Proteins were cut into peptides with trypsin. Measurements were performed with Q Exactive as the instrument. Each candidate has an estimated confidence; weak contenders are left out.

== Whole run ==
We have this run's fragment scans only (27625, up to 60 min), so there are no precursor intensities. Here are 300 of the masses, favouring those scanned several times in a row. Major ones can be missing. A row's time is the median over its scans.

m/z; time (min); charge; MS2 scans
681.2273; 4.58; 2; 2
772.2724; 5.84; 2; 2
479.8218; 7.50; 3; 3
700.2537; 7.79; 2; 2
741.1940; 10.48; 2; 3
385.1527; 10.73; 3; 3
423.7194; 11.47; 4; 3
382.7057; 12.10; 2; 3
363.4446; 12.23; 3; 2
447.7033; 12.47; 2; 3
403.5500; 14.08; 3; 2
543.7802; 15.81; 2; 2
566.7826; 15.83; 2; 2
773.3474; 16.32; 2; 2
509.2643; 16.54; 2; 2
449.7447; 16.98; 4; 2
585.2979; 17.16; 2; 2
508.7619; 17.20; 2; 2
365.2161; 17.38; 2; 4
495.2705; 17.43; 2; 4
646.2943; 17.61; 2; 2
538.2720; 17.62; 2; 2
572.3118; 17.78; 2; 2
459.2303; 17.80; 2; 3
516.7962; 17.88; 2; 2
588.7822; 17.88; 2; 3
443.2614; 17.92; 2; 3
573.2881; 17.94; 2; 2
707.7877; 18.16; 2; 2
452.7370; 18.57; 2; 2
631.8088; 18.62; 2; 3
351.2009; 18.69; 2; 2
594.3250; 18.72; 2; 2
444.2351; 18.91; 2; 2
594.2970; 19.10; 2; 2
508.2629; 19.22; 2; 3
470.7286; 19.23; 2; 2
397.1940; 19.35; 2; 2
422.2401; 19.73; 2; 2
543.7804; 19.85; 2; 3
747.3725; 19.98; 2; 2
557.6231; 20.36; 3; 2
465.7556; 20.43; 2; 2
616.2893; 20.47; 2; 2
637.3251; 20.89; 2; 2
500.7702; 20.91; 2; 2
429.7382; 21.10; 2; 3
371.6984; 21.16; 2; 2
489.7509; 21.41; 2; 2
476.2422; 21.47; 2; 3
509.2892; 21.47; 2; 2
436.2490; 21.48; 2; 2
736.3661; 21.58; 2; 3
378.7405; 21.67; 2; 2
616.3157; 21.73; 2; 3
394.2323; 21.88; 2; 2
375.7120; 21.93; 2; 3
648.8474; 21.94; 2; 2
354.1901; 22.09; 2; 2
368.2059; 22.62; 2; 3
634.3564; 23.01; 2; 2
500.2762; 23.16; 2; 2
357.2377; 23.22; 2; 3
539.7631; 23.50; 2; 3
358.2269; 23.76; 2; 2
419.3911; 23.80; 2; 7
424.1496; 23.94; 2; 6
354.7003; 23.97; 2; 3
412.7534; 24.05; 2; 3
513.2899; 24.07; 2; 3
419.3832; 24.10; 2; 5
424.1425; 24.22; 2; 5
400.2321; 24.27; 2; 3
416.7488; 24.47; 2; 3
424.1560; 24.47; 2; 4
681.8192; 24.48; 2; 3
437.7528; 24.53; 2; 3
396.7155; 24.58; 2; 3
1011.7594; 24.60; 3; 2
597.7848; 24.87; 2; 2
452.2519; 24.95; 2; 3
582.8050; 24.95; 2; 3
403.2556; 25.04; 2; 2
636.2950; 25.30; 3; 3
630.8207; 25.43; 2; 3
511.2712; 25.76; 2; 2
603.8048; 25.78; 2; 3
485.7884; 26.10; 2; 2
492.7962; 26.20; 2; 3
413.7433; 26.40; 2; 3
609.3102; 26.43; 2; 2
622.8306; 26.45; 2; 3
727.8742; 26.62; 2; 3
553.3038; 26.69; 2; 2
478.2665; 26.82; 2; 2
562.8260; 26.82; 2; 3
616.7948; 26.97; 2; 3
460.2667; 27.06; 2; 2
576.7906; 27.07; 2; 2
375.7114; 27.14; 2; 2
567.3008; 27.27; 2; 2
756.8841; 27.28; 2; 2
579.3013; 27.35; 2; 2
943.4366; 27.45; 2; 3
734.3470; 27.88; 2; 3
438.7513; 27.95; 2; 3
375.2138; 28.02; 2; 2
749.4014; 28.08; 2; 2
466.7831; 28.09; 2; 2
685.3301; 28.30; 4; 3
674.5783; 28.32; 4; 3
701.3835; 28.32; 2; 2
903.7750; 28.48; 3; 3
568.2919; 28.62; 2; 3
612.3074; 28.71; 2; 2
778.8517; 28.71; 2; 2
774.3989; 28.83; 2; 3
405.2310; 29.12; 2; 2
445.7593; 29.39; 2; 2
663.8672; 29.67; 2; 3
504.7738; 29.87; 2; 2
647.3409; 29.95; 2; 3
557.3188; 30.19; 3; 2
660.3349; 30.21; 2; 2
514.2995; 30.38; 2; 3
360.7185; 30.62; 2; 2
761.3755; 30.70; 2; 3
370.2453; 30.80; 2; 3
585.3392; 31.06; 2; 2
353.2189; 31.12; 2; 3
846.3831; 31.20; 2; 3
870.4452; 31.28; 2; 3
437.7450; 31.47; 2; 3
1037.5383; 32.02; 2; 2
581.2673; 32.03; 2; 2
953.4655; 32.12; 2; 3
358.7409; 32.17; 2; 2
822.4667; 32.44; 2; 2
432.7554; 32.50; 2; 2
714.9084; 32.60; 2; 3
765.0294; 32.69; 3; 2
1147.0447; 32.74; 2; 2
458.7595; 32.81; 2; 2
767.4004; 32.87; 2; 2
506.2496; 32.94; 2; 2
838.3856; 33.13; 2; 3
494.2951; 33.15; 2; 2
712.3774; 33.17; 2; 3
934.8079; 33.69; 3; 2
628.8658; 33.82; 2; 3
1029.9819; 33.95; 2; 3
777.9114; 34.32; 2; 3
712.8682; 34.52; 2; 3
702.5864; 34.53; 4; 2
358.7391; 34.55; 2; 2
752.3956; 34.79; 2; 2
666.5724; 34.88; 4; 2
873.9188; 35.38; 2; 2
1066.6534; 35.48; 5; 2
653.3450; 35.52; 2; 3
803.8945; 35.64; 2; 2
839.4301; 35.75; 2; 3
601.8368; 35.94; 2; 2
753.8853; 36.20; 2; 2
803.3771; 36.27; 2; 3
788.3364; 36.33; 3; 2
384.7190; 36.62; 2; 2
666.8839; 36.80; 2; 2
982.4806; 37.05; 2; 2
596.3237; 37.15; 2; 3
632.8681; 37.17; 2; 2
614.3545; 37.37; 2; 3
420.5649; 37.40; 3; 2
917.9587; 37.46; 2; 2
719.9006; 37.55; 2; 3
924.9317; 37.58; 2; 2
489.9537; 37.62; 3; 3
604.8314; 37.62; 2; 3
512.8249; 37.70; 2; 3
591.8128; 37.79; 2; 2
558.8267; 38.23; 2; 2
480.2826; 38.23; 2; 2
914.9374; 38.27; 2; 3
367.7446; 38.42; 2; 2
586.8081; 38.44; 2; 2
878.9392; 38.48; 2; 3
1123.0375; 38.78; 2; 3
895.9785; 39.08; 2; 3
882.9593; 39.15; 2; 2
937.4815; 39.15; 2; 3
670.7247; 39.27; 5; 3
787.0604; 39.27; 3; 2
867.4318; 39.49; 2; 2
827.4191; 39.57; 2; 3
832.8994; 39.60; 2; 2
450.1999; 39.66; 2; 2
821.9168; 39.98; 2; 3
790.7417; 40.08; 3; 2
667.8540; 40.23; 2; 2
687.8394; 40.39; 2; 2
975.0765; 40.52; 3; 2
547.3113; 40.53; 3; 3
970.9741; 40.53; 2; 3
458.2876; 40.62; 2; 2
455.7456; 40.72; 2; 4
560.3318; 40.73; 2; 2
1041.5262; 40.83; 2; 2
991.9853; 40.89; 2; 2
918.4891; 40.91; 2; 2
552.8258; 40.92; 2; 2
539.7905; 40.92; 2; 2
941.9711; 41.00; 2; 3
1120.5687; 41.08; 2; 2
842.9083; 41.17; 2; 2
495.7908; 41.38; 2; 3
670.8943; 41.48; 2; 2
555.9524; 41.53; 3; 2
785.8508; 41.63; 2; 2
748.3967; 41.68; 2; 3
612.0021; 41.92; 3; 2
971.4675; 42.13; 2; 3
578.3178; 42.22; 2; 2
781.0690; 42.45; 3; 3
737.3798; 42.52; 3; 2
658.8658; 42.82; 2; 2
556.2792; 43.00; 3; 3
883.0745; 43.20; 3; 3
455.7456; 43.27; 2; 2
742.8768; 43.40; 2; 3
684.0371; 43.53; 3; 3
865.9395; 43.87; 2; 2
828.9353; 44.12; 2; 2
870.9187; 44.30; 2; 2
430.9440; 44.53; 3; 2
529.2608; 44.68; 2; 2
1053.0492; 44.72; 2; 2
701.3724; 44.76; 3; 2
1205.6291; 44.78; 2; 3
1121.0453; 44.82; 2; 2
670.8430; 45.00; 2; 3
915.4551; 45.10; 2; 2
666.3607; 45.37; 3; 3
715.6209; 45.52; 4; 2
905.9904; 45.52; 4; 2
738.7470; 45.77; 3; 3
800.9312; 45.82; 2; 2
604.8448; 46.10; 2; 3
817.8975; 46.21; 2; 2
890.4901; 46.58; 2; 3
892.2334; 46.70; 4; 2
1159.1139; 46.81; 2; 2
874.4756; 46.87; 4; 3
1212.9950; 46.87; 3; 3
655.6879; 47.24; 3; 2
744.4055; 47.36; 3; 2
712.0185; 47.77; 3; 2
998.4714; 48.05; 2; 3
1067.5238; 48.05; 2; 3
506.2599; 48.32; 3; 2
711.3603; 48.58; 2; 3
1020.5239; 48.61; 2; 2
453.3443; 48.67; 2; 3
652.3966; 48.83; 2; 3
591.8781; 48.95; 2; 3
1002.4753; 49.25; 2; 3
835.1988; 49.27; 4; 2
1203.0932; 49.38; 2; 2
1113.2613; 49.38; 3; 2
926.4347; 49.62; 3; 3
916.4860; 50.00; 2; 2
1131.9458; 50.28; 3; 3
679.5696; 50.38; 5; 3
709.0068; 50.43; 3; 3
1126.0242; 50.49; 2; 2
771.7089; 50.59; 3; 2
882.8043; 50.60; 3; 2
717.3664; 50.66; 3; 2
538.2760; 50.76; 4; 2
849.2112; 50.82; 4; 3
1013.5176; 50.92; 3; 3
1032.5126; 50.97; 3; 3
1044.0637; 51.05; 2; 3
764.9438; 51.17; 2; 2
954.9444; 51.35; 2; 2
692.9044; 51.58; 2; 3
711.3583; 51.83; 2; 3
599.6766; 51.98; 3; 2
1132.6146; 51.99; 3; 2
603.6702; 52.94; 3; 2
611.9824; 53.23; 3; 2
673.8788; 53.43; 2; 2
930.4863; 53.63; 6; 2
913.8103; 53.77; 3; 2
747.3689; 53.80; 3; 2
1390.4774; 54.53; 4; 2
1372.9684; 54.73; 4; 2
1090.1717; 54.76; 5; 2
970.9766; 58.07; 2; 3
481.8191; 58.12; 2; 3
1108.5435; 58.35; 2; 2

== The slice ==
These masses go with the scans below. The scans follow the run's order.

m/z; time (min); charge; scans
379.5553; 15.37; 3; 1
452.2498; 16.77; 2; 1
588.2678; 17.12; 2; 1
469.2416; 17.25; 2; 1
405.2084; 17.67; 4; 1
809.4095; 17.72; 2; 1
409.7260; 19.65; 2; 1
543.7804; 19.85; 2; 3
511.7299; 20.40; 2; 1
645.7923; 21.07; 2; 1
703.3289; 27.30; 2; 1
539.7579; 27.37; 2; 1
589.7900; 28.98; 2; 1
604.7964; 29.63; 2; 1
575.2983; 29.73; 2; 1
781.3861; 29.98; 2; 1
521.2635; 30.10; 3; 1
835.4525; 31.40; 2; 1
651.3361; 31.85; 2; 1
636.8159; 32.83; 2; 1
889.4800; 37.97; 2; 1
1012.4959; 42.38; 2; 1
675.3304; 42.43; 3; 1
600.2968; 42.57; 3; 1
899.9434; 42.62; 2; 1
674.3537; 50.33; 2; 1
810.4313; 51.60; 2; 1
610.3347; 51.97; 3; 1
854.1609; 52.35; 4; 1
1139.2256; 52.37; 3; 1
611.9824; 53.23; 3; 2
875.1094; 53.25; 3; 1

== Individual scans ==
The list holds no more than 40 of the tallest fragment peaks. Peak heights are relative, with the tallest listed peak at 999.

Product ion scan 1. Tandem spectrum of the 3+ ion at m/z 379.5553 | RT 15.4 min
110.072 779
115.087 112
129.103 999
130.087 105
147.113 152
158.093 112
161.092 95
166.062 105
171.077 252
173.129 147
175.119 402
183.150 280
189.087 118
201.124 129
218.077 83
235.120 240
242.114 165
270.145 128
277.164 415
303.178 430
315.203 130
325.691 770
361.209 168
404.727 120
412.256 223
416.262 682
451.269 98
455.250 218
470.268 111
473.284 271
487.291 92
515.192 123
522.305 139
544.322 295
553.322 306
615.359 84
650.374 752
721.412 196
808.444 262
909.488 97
Candidate peptides:
* KVTSAPHLGAR	firm, 99%
What each peak is: 175.119 -> y1, 303.178 -> y3, 416.262 -> y4, 553.322 -> y5, 277.164 -> y5++, 650.374 -> y6, 325.691 -> y6++, 808.444 -> y8, 404.727 -> y8++, 909.488 -> y9, 455.250 -> y9++, 487.291 -> b5, 158.093 -> y1-NH3, 161.092 -> internal-TS-CO, 171.077 -> internal-TS-H2O, 173.129 -> internal-VT-CO, 189.087 -> internal-TS, 201.124 -> internal-VT, 235.120 -> internal-PH, 110.072 -> Imm-H

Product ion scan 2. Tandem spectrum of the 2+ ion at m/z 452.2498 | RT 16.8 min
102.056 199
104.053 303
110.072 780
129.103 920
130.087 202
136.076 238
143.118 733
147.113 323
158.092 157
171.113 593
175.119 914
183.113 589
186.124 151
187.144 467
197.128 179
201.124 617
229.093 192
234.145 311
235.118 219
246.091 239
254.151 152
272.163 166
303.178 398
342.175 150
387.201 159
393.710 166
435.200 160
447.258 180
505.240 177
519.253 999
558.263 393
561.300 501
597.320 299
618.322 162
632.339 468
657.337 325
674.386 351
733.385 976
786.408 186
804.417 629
Candidate peptides:
* LTGLTDQR	fair, 80%
* LGTLTDQR	speculative, 15%
Two adjacent residues could be the other way round.
What each peak is (top candidate): 175.119 -> y1, 303.178 -> y2, 519.253 -> y4, 632.339 -> y5, 272.163 -> b3, 158.092 -> y1-NH3, 197.128 -> b2-H2O, 254.151 -> b3-H2O, 187.144 -> a2

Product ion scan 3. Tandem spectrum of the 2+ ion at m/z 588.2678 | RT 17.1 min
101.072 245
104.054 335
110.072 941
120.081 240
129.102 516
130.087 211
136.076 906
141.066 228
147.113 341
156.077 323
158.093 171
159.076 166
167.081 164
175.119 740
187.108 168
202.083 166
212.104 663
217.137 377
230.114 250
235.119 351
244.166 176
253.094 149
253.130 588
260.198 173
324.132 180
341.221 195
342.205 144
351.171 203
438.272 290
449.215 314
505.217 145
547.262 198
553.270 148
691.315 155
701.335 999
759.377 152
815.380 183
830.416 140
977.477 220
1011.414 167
Candidate peptides:
* GTAMNPVDHPH	firm, 99%
What each peak is: 156.077 -> y1, 253.130 -> y2, 505.217 -> y4, 701.335 -> y6, 351.171 -> y6++, 815.380 -> y7, 159.076 -> b2, 230.114 -> b3, 235.119 -> y2-H2O, 141.066 -> b2-H2O, 212.104 -> b3-H2O, 253.094 -> internal-DH, 449.215 -> internal-PVDH, 104.054 -> Imm-M, 110.072 -> Imm-H

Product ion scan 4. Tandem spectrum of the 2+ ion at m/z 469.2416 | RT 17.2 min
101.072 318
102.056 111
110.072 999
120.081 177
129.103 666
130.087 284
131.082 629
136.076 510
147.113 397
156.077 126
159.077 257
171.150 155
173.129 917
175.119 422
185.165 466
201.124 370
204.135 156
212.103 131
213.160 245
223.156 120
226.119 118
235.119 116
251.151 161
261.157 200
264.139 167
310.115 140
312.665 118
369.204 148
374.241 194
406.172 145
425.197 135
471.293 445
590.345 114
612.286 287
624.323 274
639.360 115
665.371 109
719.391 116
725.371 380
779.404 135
Candidate peptides:
* SANYQINK	tentative, 50%
* SANYQLNK	tentative, 50%
These differ only by I and L, which have the same mass.
What each peak is (top candidate): 147.113 -> y1, 261.157 -> y2, 374.241 -> y3, 779.404 -> y6, 159.077 -> b2, 129.103 -> y1-H2O, 130.087 -> y1-NH3, 131.082 -> a2, 406.172 -> internal-NYQ, 101.072 -> Imm-Q, 136.076 -> Imm-Y

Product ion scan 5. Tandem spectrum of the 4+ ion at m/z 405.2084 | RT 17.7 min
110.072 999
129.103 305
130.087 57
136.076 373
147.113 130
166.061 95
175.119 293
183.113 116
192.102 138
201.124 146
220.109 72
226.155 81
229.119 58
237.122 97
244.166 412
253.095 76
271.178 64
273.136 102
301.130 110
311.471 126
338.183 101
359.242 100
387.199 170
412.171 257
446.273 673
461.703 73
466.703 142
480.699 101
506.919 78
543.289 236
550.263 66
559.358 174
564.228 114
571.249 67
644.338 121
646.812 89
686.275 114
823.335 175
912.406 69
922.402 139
Candidate peptides:
* VHDRPSDDHISALR	good, 90%
What each peak is: 175.119 -> y1, 359.242 -> y3, 446.273 -> y4, 559.358 -> y5, 506.919 -> y13+++, 922.402 -> b8, 461.703 -> b8++, 271.178 -> y2-NH3, 338.183 -> internal-HIS, 110.072 -> Imm-H

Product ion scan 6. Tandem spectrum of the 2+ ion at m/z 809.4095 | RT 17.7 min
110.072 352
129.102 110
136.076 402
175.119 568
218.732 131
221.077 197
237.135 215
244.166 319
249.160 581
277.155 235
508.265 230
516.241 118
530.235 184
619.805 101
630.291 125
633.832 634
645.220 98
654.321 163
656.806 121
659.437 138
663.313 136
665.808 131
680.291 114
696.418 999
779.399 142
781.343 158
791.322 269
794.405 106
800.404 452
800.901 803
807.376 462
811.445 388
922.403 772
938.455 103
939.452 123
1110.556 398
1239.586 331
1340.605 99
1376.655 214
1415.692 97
Candidate peptides:
* VHDRPSDDHISALR	firm, 99%
What each peak is: 175.119 -> y1, 696.418 -> y6, 811.445 -> y7, 1110.556 -> y10, 633.832 -> y11++, 237.135 -> b2, 508.265 -> b4, 807.376 -> b7, 922.403 -> b8, 530.235 -> b9++, 630.291 -> b11++, 665.808 -> b12++, 656.806 -> b12-H2O++, 800.404 -> prec-H2O++, 800.901 -> prec-NH3++, 110.072 -> Imm-H

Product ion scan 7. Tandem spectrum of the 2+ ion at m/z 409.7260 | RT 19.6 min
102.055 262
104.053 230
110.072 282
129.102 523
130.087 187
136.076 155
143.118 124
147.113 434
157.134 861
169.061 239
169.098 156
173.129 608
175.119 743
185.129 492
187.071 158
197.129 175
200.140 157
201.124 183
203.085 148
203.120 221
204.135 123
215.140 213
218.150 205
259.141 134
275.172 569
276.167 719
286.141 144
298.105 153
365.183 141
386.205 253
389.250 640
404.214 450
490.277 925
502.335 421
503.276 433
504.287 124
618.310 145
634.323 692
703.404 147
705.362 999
Candidate peptides:
* IAMVEGAK	firm, 99%
What each peak is: 147.113 -> y1, 218.150 -> y2, 275.172 -> y3, 404.214 -> y4, 634.323 -> y6, 705.362 -> y7, 185.129 -> b2, 129.102 -> y1-H2O, 130.087 -> y1-NH3, 200.140 -> y2-H2O, 201.124 -> y2-NH3, 386.205 -> y4-H2O, 157.134 -> a2, 169.061 -> internal-EG-H2O, 187.071 -> internal-EG, 203.085 -> internal-AM, 286.141 -> internal-VEG, 102.055 -> Imm-E, 104.053 -> Imm-M

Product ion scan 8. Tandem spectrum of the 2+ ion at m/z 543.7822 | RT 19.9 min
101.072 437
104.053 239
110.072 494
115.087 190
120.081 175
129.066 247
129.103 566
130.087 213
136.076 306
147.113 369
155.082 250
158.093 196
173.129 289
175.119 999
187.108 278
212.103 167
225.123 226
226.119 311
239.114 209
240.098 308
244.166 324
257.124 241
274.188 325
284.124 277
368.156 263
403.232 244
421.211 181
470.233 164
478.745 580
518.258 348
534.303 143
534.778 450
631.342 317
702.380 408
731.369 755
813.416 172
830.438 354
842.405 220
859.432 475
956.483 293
Candidate peptides:
* QQQALDEVR	tentative, 55%
* QQQALDDLR	speculative, 30%
* QQQAQAAVDK	speculative, 15%
Different peptides fit this precursor.
What each peak is (top candidate): 175.119 -> y1, 274.188 -> y2, 403.232 -> y3, 518.258 -> y4, 631.342 -> y5, 702.380 -> y6, 830.438 -> y7, 257.124 -> b2, 158.093 -> y1-NH3, 813.416 -> y7-NH3, 239.114 -> b2-H2O, 240.098 -> b2-NH3, 368.156 -> b3-NH3, 101.072 -> a1, 534.778 -> prec-H2O++

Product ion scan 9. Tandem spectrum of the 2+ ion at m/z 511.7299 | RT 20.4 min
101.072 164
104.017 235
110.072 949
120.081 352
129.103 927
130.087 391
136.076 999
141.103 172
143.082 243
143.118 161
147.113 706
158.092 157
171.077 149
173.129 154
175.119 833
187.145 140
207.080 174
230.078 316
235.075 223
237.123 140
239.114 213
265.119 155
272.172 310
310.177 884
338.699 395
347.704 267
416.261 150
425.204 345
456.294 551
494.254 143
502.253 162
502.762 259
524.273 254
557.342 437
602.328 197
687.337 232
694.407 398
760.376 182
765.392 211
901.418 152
Candidate peptides:
* M[Oxidation]STYVDYK	firm, 99%
What each peak is: 147.113 -> y1, 310.177 -> y2, 425.204 -> y3, 524.273 -> y4, 687.337 -> y5, 235.075 -> b2, 129.103 -> y1-H2O, 130.087 -> y1-NH3, 171.077 -> b2-CH4SO, 207.080 -> a2, 136.076 -> Imm-Y

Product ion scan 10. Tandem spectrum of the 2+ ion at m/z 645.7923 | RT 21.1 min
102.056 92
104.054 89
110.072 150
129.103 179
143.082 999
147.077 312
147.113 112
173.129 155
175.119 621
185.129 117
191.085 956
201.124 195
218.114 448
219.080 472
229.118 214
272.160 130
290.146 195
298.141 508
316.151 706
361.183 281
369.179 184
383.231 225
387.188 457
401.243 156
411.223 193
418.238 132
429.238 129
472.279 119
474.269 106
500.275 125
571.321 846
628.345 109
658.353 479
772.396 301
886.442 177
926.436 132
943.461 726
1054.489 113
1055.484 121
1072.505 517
Candidate peptides:
* SMEGNNSPLADR	firm, 99%
What each peak is: 175.119 -> y1, 290.146 -> y2, 361.183 -> y3, 474.269 -> y4, 571.321 -> y5, 658.353 -> y6, 772.396 -> y7, 886.442 -> y8, 943.461 -> y9, 1072.505 -> y10, 219.080 -> b2, 926.436 -> y9-NH3, 1054.489 -> y10-H2O, 1055.484 -> y10-NH3, 191.085 -> a2, 185.129 -> internal-LA, 102.056 -> Imm-E, 104.054 -> Imm-M

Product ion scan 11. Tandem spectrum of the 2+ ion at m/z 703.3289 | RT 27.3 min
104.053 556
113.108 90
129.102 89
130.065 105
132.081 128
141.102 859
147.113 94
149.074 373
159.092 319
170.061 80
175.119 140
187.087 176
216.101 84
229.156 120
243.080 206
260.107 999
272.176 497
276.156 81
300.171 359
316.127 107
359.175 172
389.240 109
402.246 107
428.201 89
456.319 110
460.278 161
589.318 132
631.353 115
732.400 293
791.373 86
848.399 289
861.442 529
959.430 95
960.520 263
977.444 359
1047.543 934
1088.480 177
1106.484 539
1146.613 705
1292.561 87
Candidate peptides:
* IWEEGSDEALEK	firm, 99%
What each peak is: 147.113 -> y1, 276.156 -> y2, 389.240 -> y3, 460.278 -> y4, 589.318 -> y5, 791.373 -> y7, 848.399 -> y8, 977.444 -> y9, 1106.484 -> y10, 1292.561 -> y11, 300.171 -> b2, 129.102 -> y1-H2O, 959.430 -> y9-H2O, 1088.480 -> y10-H2O, 272.176 -> a2, 159.092 -> Imm-W
Probable co-eluting peptide: MQVSVETTQGLGR/2 at m/z 703.36, with 175.119 -> y1, 260.107 -> b2, 359.175 -> b3, 402.246 -> y4, 631.353 -> y6, 732.400 -> y7, 861.442 -> y8, 1047.543 -> y10, 1146.613 -> y11

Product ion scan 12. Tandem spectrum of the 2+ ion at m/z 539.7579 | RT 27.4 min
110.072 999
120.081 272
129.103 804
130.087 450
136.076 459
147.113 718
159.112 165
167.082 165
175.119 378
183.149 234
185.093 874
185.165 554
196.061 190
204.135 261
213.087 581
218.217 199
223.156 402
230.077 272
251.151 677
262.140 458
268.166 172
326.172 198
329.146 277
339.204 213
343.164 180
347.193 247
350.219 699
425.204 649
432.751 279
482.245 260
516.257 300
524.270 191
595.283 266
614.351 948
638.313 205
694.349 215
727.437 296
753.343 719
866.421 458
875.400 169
Candidate peptides:
* DPLDNVYDK	firm, 99%
What each peak is: 147.113 -> y1, 262.140 -> y2, 425.204 -> y3, 524.270 -> y4, 638.313 -> y5, 753.343 -> y6, 866.421 -> y7, 482.245 -> y8++, 213.087 -> b2, 326.172 -> b3, 129.103 -> y1-H2O, 130.087 -> y1-NH3, 185.093 -> a2, 329.146 -> internal-DNV, 343.164 -> internal-LDN, 136.076 -> Imm-Y

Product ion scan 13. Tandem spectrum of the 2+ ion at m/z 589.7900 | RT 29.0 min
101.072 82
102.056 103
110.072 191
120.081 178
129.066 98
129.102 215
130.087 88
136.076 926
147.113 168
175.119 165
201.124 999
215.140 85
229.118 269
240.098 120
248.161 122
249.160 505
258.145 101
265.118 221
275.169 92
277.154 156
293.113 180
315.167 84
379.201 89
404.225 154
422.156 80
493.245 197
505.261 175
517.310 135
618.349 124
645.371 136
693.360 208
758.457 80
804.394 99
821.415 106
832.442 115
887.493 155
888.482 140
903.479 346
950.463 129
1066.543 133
Candidate peptides:
* DLEQSINMTK	firm, 99%
What each peak is: 147.113 -> y1, 248.161 -> y2, 379.201 -> y3, 493.245 -> y4, 693.360 -> y6, 821.415 -> y7, 950.463 -> y8, 229.118 -> b2, 129.102 -> y1-H2O, 130.087 -> y1-NH3, 804.394 -> y7-NH3, 201.124 -> a2, 315.167 -> internal-SIN, 101.072 -> Imm-Q, 102.056 -> Imm-E
Probable co-eluting peptide: IYADVLTEQK/2 at m/z 590.32, with 275.169 -> y2, 277.154 -> b2, 505.261 -> y4, 618.349 -> y5, 832.442 -> y7, 903.479 -> y8, 1066.543 -> y9

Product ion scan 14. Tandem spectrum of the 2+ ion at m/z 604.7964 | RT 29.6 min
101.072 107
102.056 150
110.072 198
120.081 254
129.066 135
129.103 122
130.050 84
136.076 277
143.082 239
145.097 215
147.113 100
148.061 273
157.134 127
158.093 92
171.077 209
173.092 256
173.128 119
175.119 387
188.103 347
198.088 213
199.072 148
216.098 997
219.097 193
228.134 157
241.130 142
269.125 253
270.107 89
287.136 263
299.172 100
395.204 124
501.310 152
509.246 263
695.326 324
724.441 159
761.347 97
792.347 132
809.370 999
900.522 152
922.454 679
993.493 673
Candidate peptides:
* NTAINWNGYR	firm, 99%
What each peak is: 175.119 -> y1, 395.204 -> y3, 509.246 -> y4, 695.326 -> y5, 809.370 -> y6, 922.454 -> y7, 993.493 -> y8, 216.098 -> b2, 287.136 -> b3, 158.093 -> y1-NH3, 792.347 -> y6-NH3, 198.088 -> b2-H2O, 199.072 -> b2-NH3, 269.125 -> b3-H2O, 270.107 -> b3-NH3, 188.103 -> a2, 145.097 -> internal-TA-CO, 173.092 -> internal-TA, 228.134 -> internal-IN, 299.172 -> internal-AIN, 136.076 -> Imm-Y

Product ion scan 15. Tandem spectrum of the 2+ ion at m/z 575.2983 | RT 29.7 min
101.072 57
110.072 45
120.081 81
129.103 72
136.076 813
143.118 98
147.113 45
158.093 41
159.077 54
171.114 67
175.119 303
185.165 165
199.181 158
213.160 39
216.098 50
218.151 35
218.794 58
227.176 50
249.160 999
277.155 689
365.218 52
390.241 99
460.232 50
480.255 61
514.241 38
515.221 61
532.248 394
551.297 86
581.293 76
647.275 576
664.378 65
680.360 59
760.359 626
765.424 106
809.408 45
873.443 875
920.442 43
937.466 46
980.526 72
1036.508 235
Candidate peptides:
* IYLIDQNDR	firm, 99%
What each peak is: 175.119 -> y1, 532.248 -> y4, 647.275 -> y5, 760.359 -> y6, 873.443 -> y7, 1036.508 -> y8, 277.155 -> b2, 390.241 -> b3, 158.093 -> y1-NH3, 514.241 -> y4-H2O, 515.221 -> y4-NH3, 249.160 -> a2, 199.181 -> internal-LI-CO, 227.176 -> internal-LI, 101.072 -> Imm-Q, 136.076 -> Imm-Y

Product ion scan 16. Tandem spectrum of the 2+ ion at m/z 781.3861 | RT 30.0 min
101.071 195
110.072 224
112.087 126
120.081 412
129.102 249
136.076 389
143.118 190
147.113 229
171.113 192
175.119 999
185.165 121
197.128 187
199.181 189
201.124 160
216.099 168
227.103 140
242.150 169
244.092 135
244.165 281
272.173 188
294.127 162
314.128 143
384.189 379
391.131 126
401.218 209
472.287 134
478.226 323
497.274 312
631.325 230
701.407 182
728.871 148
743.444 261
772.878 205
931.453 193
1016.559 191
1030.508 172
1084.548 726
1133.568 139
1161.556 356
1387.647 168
Candidate peptides:
* FC[Propionamide]RPNLEVMPER	good, 90%
What each peak is: 175.119 -> y1, 401.218 -> y3, 631.325 -> y5, 1084.548 -> y9, 478.226 -> b3, 931.453 -> b7, 1030.508 -> b8, 1161.556 -> b9, 1387.647 -> b11, 384.189 -> y3-NH3, 294.127 -> a2, 1133.568 -> a9, 772.878 -> prec-NH3++, 227.103 -> internal-PE, 112.087 -> Imm-R-NH3, 120.081 -> Imm-F

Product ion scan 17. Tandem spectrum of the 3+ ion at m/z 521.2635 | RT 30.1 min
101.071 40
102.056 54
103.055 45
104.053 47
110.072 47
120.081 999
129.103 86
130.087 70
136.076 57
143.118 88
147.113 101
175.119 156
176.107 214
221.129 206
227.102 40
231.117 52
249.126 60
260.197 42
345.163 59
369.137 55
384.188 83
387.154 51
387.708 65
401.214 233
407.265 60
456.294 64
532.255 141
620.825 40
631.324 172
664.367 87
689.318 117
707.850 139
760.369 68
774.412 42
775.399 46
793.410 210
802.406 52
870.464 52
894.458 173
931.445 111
The same neutral mass as scan 16, at another charge and at about the same time. Shared peaks include that scan's b7, y1, y3 and y5.
Candidate peptides:
* FC[Propionamide]RPNLEVMPER	good, 90%
What each peak is: 175.119 -> y1, 401.214 -> y3, 532.255 -> y4, 631.324 -> y5, 760.369 -> y6, 620.825 -> y10++, 707.850 -> y11++, 689.318 -> b5, 345.163 -> b5++, 802.406 -> b6, 931.445 -> b7, 384.188 -> y3-NH3, 774.412 -> a6, 227.102 -> internal-PE, 231.117 -> internal-VM, 102.056 -> Imm-E, 104.053 -> Imm-M, 120.081 -> Imm-F

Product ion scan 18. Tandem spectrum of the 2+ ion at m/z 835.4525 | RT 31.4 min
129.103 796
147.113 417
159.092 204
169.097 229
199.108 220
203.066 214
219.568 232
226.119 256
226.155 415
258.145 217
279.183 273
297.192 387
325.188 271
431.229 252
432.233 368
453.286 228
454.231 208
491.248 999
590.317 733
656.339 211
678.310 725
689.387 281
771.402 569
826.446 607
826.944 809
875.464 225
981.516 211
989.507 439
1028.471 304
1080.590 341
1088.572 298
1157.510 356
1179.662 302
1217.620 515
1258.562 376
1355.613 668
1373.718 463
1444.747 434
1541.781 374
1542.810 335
Candidate peptides:
* KPAGVEVNWVVGGTEK	firm, 99%
What each peak is: 147.113 -> y1, 491.248 -> y5, 590.317 -> y6, 689.387 -> y7, 875.464 -> y8, 989.507 -> y9, 1088.572 -> y10, 1217.620 -> y11, 1373.718 -> y13, 1444.747 -> y14, 1541.781 -> y15, 771.402 -> y15++, 226.155 -> b2, 297.192 -> b3, 453.286 -> b5, 981.516 -> b9, 1080.590 -> b10, 1179.662 -> b11, 129.103 -> y1-H2O, 258.145 -> y2-H2O, 279.183 -> b3-H2O, 826.446 -> prec-H2O++, 826.944 -> prec-NH3++, 169.097 -> internal-PA, 226.119 -> internal-PAG, 325.188 -> internal-PAGV, 454.231 -> internal-PAGVE, 159.092 -> Imm-W
Probable co-eluting peptide: DSLPTEDEQFQAYK/2 at m/z 835.88, with 203.066 -> b2, 656.339 -> y5, 1028.471 -> y8, 1157.510 -> y9, 1258.562 -> y10, 1355.613 -> y11

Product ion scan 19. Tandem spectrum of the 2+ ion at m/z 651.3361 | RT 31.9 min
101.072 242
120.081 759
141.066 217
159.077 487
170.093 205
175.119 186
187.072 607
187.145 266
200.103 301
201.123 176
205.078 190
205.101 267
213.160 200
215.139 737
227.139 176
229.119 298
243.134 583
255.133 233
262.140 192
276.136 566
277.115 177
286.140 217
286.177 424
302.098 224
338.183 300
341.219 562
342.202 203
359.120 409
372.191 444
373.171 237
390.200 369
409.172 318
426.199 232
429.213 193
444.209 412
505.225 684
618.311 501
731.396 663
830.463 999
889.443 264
Candidate peptides:
* GEDGIVLIDQDK	firm, 99%
What each peak is: 262.140 -> y2, 390.200 -> y3, 505.225 -> y4, 618.311 -> y5, 731.396 -> y6, 830.463 -> y7, 187.072 -> b2, 302.098 -> b3, 359.120 -> b4, 372.191 -> y3-H2O, 373.171 -> y3-NH3, 159.077 -> a2, 286.140 -> internal-DGI, 342.202 -> internal-LID, 101.072 -> Imm-Q

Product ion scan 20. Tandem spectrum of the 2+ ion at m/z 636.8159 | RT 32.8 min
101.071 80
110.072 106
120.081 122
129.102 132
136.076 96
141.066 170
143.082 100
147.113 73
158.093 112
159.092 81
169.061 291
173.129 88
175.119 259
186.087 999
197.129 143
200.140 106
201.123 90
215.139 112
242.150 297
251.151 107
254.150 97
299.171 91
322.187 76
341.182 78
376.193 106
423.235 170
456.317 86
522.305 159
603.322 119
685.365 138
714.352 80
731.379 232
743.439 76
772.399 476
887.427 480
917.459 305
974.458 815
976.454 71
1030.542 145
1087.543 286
Candidate peptides:
* ANISDSYVTFR	tentative, 50%
* ANLSDSYVTFR	tentative, 50%
These differ only by I and L, which have the same mass.
What each peak is (top candidate): 175.119 -> y1, 322.187 -> y2, 423.235 -> y3, 522.305 -> y4, 685.365 -> y5, 772.399 -> y6, 887.427 -> y7, 974.458 -> y8, 1087.543 -> y9, 186.087 -> b2, 299.171 -> b3, 169.061 -> b2-NH3, 158.093 -> a2, 173.129 -> internal-IS-CO, 201.123 -> internal-IS, 120.081 -> Imm-F, 136.076 -> Imm-Y

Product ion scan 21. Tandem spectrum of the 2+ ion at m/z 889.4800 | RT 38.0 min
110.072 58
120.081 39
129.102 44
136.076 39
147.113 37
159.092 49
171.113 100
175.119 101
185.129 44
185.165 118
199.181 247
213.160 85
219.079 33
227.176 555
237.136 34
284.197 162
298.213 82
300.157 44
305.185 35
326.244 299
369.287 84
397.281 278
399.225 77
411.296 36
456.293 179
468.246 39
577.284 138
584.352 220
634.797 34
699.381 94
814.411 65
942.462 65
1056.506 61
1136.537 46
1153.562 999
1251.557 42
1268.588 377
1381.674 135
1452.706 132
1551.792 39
Candidate peptides:
* LLVAIDPNQDDQPALR	firm, 98%
What each peak is: 175.119 -> y1, 456.293 -> y4, 584.352 -> y5, 699.381 -> y6, 814.411 -> y7, 942.462 -> y8, 1056.506 -> y9, 1153.562 -> y10, 577.284 -> y10++, 1268.588 -> y11, 634.797 -> y11++, 1381.674 -> y12, 1452.706 -> y13, 227.176 -> b2, 326.244 -> b3, 397.281 -> b4, 1136.537 -> y10-NH3, 1251.557 -> y11-NH3, 199.181 -> a2, 369.287 -> a4, 171.113 -> internal-VA, 185.129 -> internal-AI, 185.165 -> internal-LV-CO, 213.160 -> internal-LV, 284.197 -> internal-LVA, 300.157 -> internal-AID, 399.225 -> internal-VAID

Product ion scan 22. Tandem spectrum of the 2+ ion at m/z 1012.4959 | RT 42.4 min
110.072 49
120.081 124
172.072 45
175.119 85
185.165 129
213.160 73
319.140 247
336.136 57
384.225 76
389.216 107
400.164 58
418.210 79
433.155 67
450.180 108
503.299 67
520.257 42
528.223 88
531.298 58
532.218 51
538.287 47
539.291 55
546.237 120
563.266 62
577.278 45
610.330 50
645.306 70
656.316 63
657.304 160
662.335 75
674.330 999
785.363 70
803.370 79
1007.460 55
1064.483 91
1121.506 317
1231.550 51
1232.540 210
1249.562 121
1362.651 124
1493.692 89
Candidate peptides:
* VINGFMIQGGGFEPGMNQK	firm, 99%
What each peak is: 389.216 -> y3, 520.257 -> y4, 577.278 -> y5, 674.330 -> y6, 803.370 -> y7, 1007.460 -> y9, 1064.483 -> y10, 1121.506 -> y11, 1249.562 -> y12, 1362.651 -> y13, 1493.692 -> y14, 213.160 -> b2, 384.225 -> b4, 531.298 -> b5, 662.335 -> b6, 657.304 -> y6-NH3, 785.363 -> y7-H2O, 1231.550 -> y12-H2O, 1232.540 -> y12-NH3, 645.306 -> b6-NH3, 185.165 -> a2, 503.299 -> a5, 172.072 -> internal-NG, 319.140 -> internal-NGF, 336.136 -> internal-GFM, 400.164 -> internal-PGMN, 450.180 -> internal-NGFM, 528.223 -> internal-PGMNQ, 120.081 -> Imm-F

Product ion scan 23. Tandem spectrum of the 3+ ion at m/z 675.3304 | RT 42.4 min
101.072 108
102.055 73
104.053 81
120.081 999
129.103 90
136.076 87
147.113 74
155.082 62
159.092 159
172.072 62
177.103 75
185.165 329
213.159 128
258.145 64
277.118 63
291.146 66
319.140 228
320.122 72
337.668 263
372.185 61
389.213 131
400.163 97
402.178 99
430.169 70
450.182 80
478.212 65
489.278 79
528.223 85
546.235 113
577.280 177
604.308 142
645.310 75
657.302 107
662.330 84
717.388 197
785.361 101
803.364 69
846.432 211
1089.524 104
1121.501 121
Same neutral mass as scan 22, at another charge and at about the same time. Recurring here: that scan's b2, b6, y3, y5, y7 and y11.
Candidate peptides:
* VINGFMIQGGGFEPGMNQK	good, 90%
What each peak is: 147.113 -> y1, 389.213 -> y3, 577.280 -> y5, 337.668 -> y6++, 803.364 -> y7, 1121.501 -> y11, 213.159 -> b2, 662.330 -> b6, 129.103 -> y1-H2O, 258.145 -> y2-NH3, 372.185 -> y3-NH3, 657.302 -> y6-NH3, 785.361 -> y7-H2O, 645.310 -> b6-NH3, 185.165 -> a2, 155.082 -> internal-PG, 172.072 -> internal-NG, 277.118 -> internal-FE, 319.140 -> internal-NGF, 400.163 -> internal-PGMN, 450.182 -> internal-NGFM, 528.223 -> internal-PGMNQ, 101.072 -> Imm-Q, 102.055 -> Imm-E, 104.053 -> Imm-M, 120.081 -> Imm-F

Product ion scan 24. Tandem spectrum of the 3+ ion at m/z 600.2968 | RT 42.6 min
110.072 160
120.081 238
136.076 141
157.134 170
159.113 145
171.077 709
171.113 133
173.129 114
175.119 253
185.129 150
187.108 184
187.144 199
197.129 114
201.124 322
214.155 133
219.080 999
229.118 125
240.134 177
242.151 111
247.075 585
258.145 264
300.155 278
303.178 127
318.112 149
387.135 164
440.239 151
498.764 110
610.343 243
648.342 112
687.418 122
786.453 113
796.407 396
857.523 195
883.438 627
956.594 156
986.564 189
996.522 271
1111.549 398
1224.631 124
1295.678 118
Candidate peptides:
* DMASVALDLSGEGLHQR	firm, 99%
What each peak is: 175.119 -> y1, 303.178 -> y2, 440.239 -> y3, 610.343 -> y5, 796.407 -> y7, 883.438 -> y8, 996.522 -> y9, 498.764 -> y9++, 1111.549 -> y10, 1224.631 -> y11, 1295.678 -> y12, 648.342 -> y12++, 247.075 -> b2, 318.112 -> b3, 387.135 -> b4-H2O, 219.080 -> a2, 157.134 -> internal-AL-CO, 159.113 -> internal-SV-CO, 171.113 -> internal-VA, 173.129 -> internal-LS-CO, 185.129 -> internal-AL, 187.108 -> internal-SV, 201.124 -> internal-LS, 229.118 -> internal-LD, 240.134 -> internal-ASV-H2O, 258.145 -> internal-ASV, 300.155 -> internal-ALD, 110.072 -> Imm-H

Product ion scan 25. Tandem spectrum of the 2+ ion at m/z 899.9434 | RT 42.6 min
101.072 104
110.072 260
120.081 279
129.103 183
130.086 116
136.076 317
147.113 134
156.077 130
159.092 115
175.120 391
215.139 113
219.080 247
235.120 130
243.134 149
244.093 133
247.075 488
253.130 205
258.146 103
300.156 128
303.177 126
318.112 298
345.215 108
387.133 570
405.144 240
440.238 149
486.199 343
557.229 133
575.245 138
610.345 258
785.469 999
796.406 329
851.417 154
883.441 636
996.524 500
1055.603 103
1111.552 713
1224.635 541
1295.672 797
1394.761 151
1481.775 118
Same neutral mass as scan 24, in a different charge state and at about the same time. The peaks in common include scan 24's y3, y5, y7, y8, y9, y10, y11 and y12.
Candidate peptides:
* DMASVALDLSGEGLHQR	firm, 99%
What each peak is: 175.120 -> y1, 303.177 -> y2, 440.238 -> y3, 610.345 -> y5, 796.406 -> y7, 883.441 -> y8, 996.524 -> y9, 1111.552 -> y10, 1224.635 -> y11, 1295.672 -> y12, 1481.775 -> y14, 247.075 -> b2, 318.112 -> b3, 405.144 -> b4, 575.245 -> b6, 387.133 -> b4-H2O, 486.199 -> b5-H2O, 219.080 -> a2, 244.093 -> internal-GEG, 258.146 -> internal-ASV, 300.156 -> internal-ALD, 101.072 -> Imm-Q, 110.072 -> Imm-H

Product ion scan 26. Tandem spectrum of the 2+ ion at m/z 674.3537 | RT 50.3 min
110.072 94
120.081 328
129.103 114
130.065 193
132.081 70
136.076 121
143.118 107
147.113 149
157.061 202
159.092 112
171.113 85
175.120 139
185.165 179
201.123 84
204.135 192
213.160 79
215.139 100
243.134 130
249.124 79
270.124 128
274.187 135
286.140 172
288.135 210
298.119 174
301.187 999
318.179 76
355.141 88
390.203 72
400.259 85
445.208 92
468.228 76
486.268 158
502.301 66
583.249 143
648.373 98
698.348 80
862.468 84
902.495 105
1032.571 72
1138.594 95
Candidate peptides:
* EWGLDVFTVPGK	firm, 99%
What each peak is: 147.113 -> y1, 204.135 -> y2, 301.187 -> y3, 400.259 -> y4, 648.373 -> y6, 862.468 -> y8, 1032.571 -> y10, 129.103 -> y1-H2O, 298.119 -> b2-H2O, 355.141 -> b3-H2O, 468.228 -> b4-H2O, 583.249 -> b5-H2O, 288.135 -> a2, 143.118 -> internal-GL-CO, 171.113 -> internal-GL, 201.123 -> internal-TV, 249.124 -> internal-FT, 286.140 -> internal-GLD, 120.081 -> Imm-F, 159.092 -> Imm-W

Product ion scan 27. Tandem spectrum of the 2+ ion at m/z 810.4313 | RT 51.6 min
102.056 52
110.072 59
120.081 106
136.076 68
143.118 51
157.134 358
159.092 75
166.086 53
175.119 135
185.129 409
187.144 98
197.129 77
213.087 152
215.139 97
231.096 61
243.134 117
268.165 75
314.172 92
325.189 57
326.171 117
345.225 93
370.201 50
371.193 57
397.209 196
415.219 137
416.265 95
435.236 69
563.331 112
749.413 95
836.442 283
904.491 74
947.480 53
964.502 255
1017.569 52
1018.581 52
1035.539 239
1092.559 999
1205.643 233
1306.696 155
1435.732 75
Candidate peptides:
* ALETLGAQSWFAGLR	firm, 99%
What each peak is: 175.119 -> y1, 345.225 -> y3, 416.265 -> y4, 563.331 -> y5, 749.413 -> y6, 836.442 -> y7, 964.502 -> y8, 1035.539 -> y9, 1092.559 -> y10, 1205.643 -> y11, 1306.696 -> y12, 1435.732 -> y13, 185.129 -> b2, 314.172 -> b3, 415.219 -> b4, 947.480 -> y8-NH3, 397.209 -> b4-H2O, 157.134 -> a2, 187.144 -> internal-TL-CO, 197.129 -> internal-TL-H2O, 213.087 -> internal-ET-H2O, 215.139 -> internal-TL, 231.096 -> internal-ET, 243.134 -> internal-LE, 102.056 -> Imm-E, 120.081 -> Imm-F, 159.092 -> Imm-W

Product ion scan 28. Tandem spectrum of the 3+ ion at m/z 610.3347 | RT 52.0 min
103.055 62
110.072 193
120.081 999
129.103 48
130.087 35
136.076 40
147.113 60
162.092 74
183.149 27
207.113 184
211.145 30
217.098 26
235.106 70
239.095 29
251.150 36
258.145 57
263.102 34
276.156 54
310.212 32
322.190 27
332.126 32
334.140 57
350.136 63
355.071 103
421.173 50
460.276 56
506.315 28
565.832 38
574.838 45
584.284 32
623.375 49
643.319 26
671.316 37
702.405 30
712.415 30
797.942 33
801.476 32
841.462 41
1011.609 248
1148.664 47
Candidate peptides:
* FSDFALHPLVLEALEK	firm, 99%
What each peak is: 147.113 -> y1, 276.156 -> y2, 460.276 -> y4, 702.405 -> y6, 801.476 -> y7, 1011.609 -> y9, 1148.664 -> y10, 574.838 -> y10++, 797.942 -> y14++, 841.462 -> y15++, 235.106 -> b2, 350.136 -> b3, 129.103 -> y1-H2O, 130.087 -> y1-NH3, 258.145 -> y2-H2O, 565.832 -> y10-H2O++, 217.098 -> b2-H2O, 332.126 -> b3-H2O, 207.113 -> a2, 183.149 -> internal-PL-CO, 211.145 -> internal-PL, 251.150 -> internal-LH, 263.102 -> internal-DF, 310.212 -> internal-PLV, 322.190 -> internal-ALH, 334.140 -> internal-DFA, 421.173 -> internal-SDFA, 623.375 -> internal-PLVLEA, 110.072 -> Imm-H, 120.081 -> Imm-F

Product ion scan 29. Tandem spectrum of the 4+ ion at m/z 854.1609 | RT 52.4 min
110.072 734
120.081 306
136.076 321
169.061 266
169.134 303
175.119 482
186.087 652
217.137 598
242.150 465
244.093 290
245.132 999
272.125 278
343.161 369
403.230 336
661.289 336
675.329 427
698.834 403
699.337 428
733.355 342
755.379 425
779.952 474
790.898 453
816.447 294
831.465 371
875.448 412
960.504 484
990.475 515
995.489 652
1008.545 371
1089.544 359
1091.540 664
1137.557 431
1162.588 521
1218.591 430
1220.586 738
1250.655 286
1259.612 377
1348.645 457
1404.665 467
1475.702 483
Candidate peptides:
* ANNEPPAEHEPPAGLYHLAWEVDSLEELER at M+1	good, 85%
* other	speculative, 15%
What each peak is: 175.119 -> y1, 675.329 -> y5, 875.448 -> y7, 990.475 -> y8, 1089.544 -> y9, 1218.591 -> y10, 1404.665 -> y11, 1475.702 -> y12, 1162.588 -> y20++, 995.489 -> y26+++, 186.087 -> b2, 169.061 -> b2-NH3, 242.150 -> internal-AGL, 110.072 -> Imm-H, 136.076 -> Imm-Y

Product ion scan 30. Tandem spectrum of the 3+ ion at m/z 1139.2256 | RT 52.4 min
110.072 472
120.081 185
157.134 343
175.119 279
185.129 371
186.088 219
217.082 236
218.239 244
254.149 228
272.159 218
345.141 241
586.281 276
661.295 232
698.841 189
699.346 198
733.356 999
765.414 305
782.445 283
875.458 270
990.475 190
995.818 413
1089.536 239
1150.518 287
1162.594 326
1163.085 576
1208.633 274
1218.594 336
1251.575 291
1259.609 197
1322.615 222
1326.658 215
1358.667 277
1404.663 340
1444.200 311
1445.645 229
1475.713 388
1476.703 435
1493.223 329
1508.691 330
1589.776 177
Candidate peptides:
* ANNEPPAEHEPPAGLYHLAWEVDSLEELER at M+3	fair, 75%
* ANN[Deamidated]EPPAEHEPPAGLYHLAWEVDSLEELER at M+2	speculative, 10%
The extra dalton could be deamidation or an isotope peak.
What each peak is (top candidate): 175.119 -> y1, 875.458 -> y7, 990.475 -> y8, 1089.536 -> y9, 1218.594 -> y10, 1404.663 -> y11, 1475.713 -> y12, 1162.594 -> y20++, 1444.200 -> y25++, 186.088 -> b2, 661.295 -> internal-PPAEHE, 110.072 -> Imm-H, 1163.085 -> y20++ M+1

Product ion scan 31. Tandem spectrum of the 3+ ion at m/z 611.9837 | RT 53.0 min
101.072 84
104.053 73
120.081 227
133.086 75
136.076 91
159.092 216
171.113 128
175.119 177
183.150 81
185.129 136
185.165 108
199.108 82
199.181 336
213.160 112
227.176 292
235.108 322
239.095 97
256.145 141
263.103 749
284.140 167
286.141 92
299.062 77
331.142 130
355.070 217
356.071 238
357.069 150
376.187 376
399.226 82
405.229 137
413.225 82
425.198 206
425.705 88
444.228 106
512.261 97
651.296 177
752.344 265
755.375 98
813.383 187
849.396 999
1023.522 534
Candidate peptides:
* MAQLVTELVPTMDMVR	good, 90%
What each peak is: 175.119 -> y1, 405.229 -> y3, 651.296 -> y5, 752.344 -> y6, 849.396 -> y7, 425.198 -> y7++, 331.142 -> b3, 444.228 -> b4, 755.375 -> b7-H2O, 101.072 -> Imm-Q, 104.053 -> Imm-M

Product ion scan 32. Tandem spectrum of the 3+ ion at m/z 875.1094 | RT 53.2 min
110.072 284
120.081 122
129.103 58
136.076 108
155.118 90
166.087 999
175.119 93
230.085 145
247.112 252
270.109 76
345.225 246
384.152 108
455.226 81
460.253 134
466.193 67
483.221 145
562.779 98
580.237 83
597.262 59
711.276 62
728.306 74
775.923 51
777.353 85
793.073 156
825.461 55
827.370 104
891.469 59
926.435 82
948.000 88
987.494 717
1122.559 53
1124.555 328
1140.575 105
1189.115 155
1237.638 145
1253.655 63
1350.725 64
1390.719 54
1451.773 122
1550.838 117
Candidate peptides: unidentified

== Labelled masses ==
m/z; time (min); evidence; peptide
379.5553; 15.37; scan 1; KVTSAPHLGAR
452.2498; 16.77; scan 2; LTGLTDQR (uncertain)
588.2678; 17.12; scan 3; GTAMNPVDHPH
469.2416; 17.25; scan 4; SANYQINK (I or L uncertain)
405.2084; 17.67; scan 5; VHDRPSDDHISALR
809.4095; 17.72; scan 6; VHDRPSDDHISALR
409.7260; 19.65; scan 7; IAMVEGAK
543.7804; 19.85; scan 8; QQQALDEVR (uncertain)
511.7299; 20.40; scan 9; M[Oxidation]STYVDYK
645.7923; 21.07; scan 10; SMEGNNSPLADR
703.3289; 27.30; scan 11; IWEEGSDEALEK
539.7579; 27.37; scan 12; DPLDNVYDK
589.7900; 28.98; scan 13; DLEQSINMTK
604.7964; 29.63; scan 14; NTAINWNGYR
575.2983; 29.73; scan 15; IYLIDQNDR
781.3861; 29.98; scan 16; FC[Propionamide]RPNLEVMPER
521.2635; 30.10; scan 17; FC[Propionamide]RPNLEVMPER
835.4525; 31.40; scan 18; KPAGVEVNWVVGGTEK
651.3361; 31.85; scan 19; GEDGIVLIDQDK
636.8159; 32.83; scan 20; ANISDSYVTFR (I or L uncertain)
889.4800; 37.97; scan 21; LLVAIDPNQDDQPALR
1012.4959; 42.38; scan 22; VINGFMIQGGGFEPGMNQK
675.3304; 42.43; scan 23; VINGFMIQGGGFEPGMNQK
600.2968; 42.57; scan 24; DMASVALDLSGEGLHQR
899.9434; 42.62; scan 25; DMASVALDLSGEGLHQR
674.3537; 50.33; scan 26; EWGLDVFTVPGK
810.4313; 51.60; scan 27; ALETLGAQSWFAGLR
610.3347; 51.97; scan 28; FSDFALHPLVLEALEK
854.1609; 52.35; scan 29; ANNEPPAEHEPPAGLYHLAWEVDSLEELER at M+1
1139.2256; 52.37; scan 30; ANNEPPAEHEPPAGLYHLAWEVDSLEELER at M+3 (uncertain)
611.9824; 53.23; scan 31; MAQLVTELVPTMDMVR
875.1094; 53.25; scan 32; unknown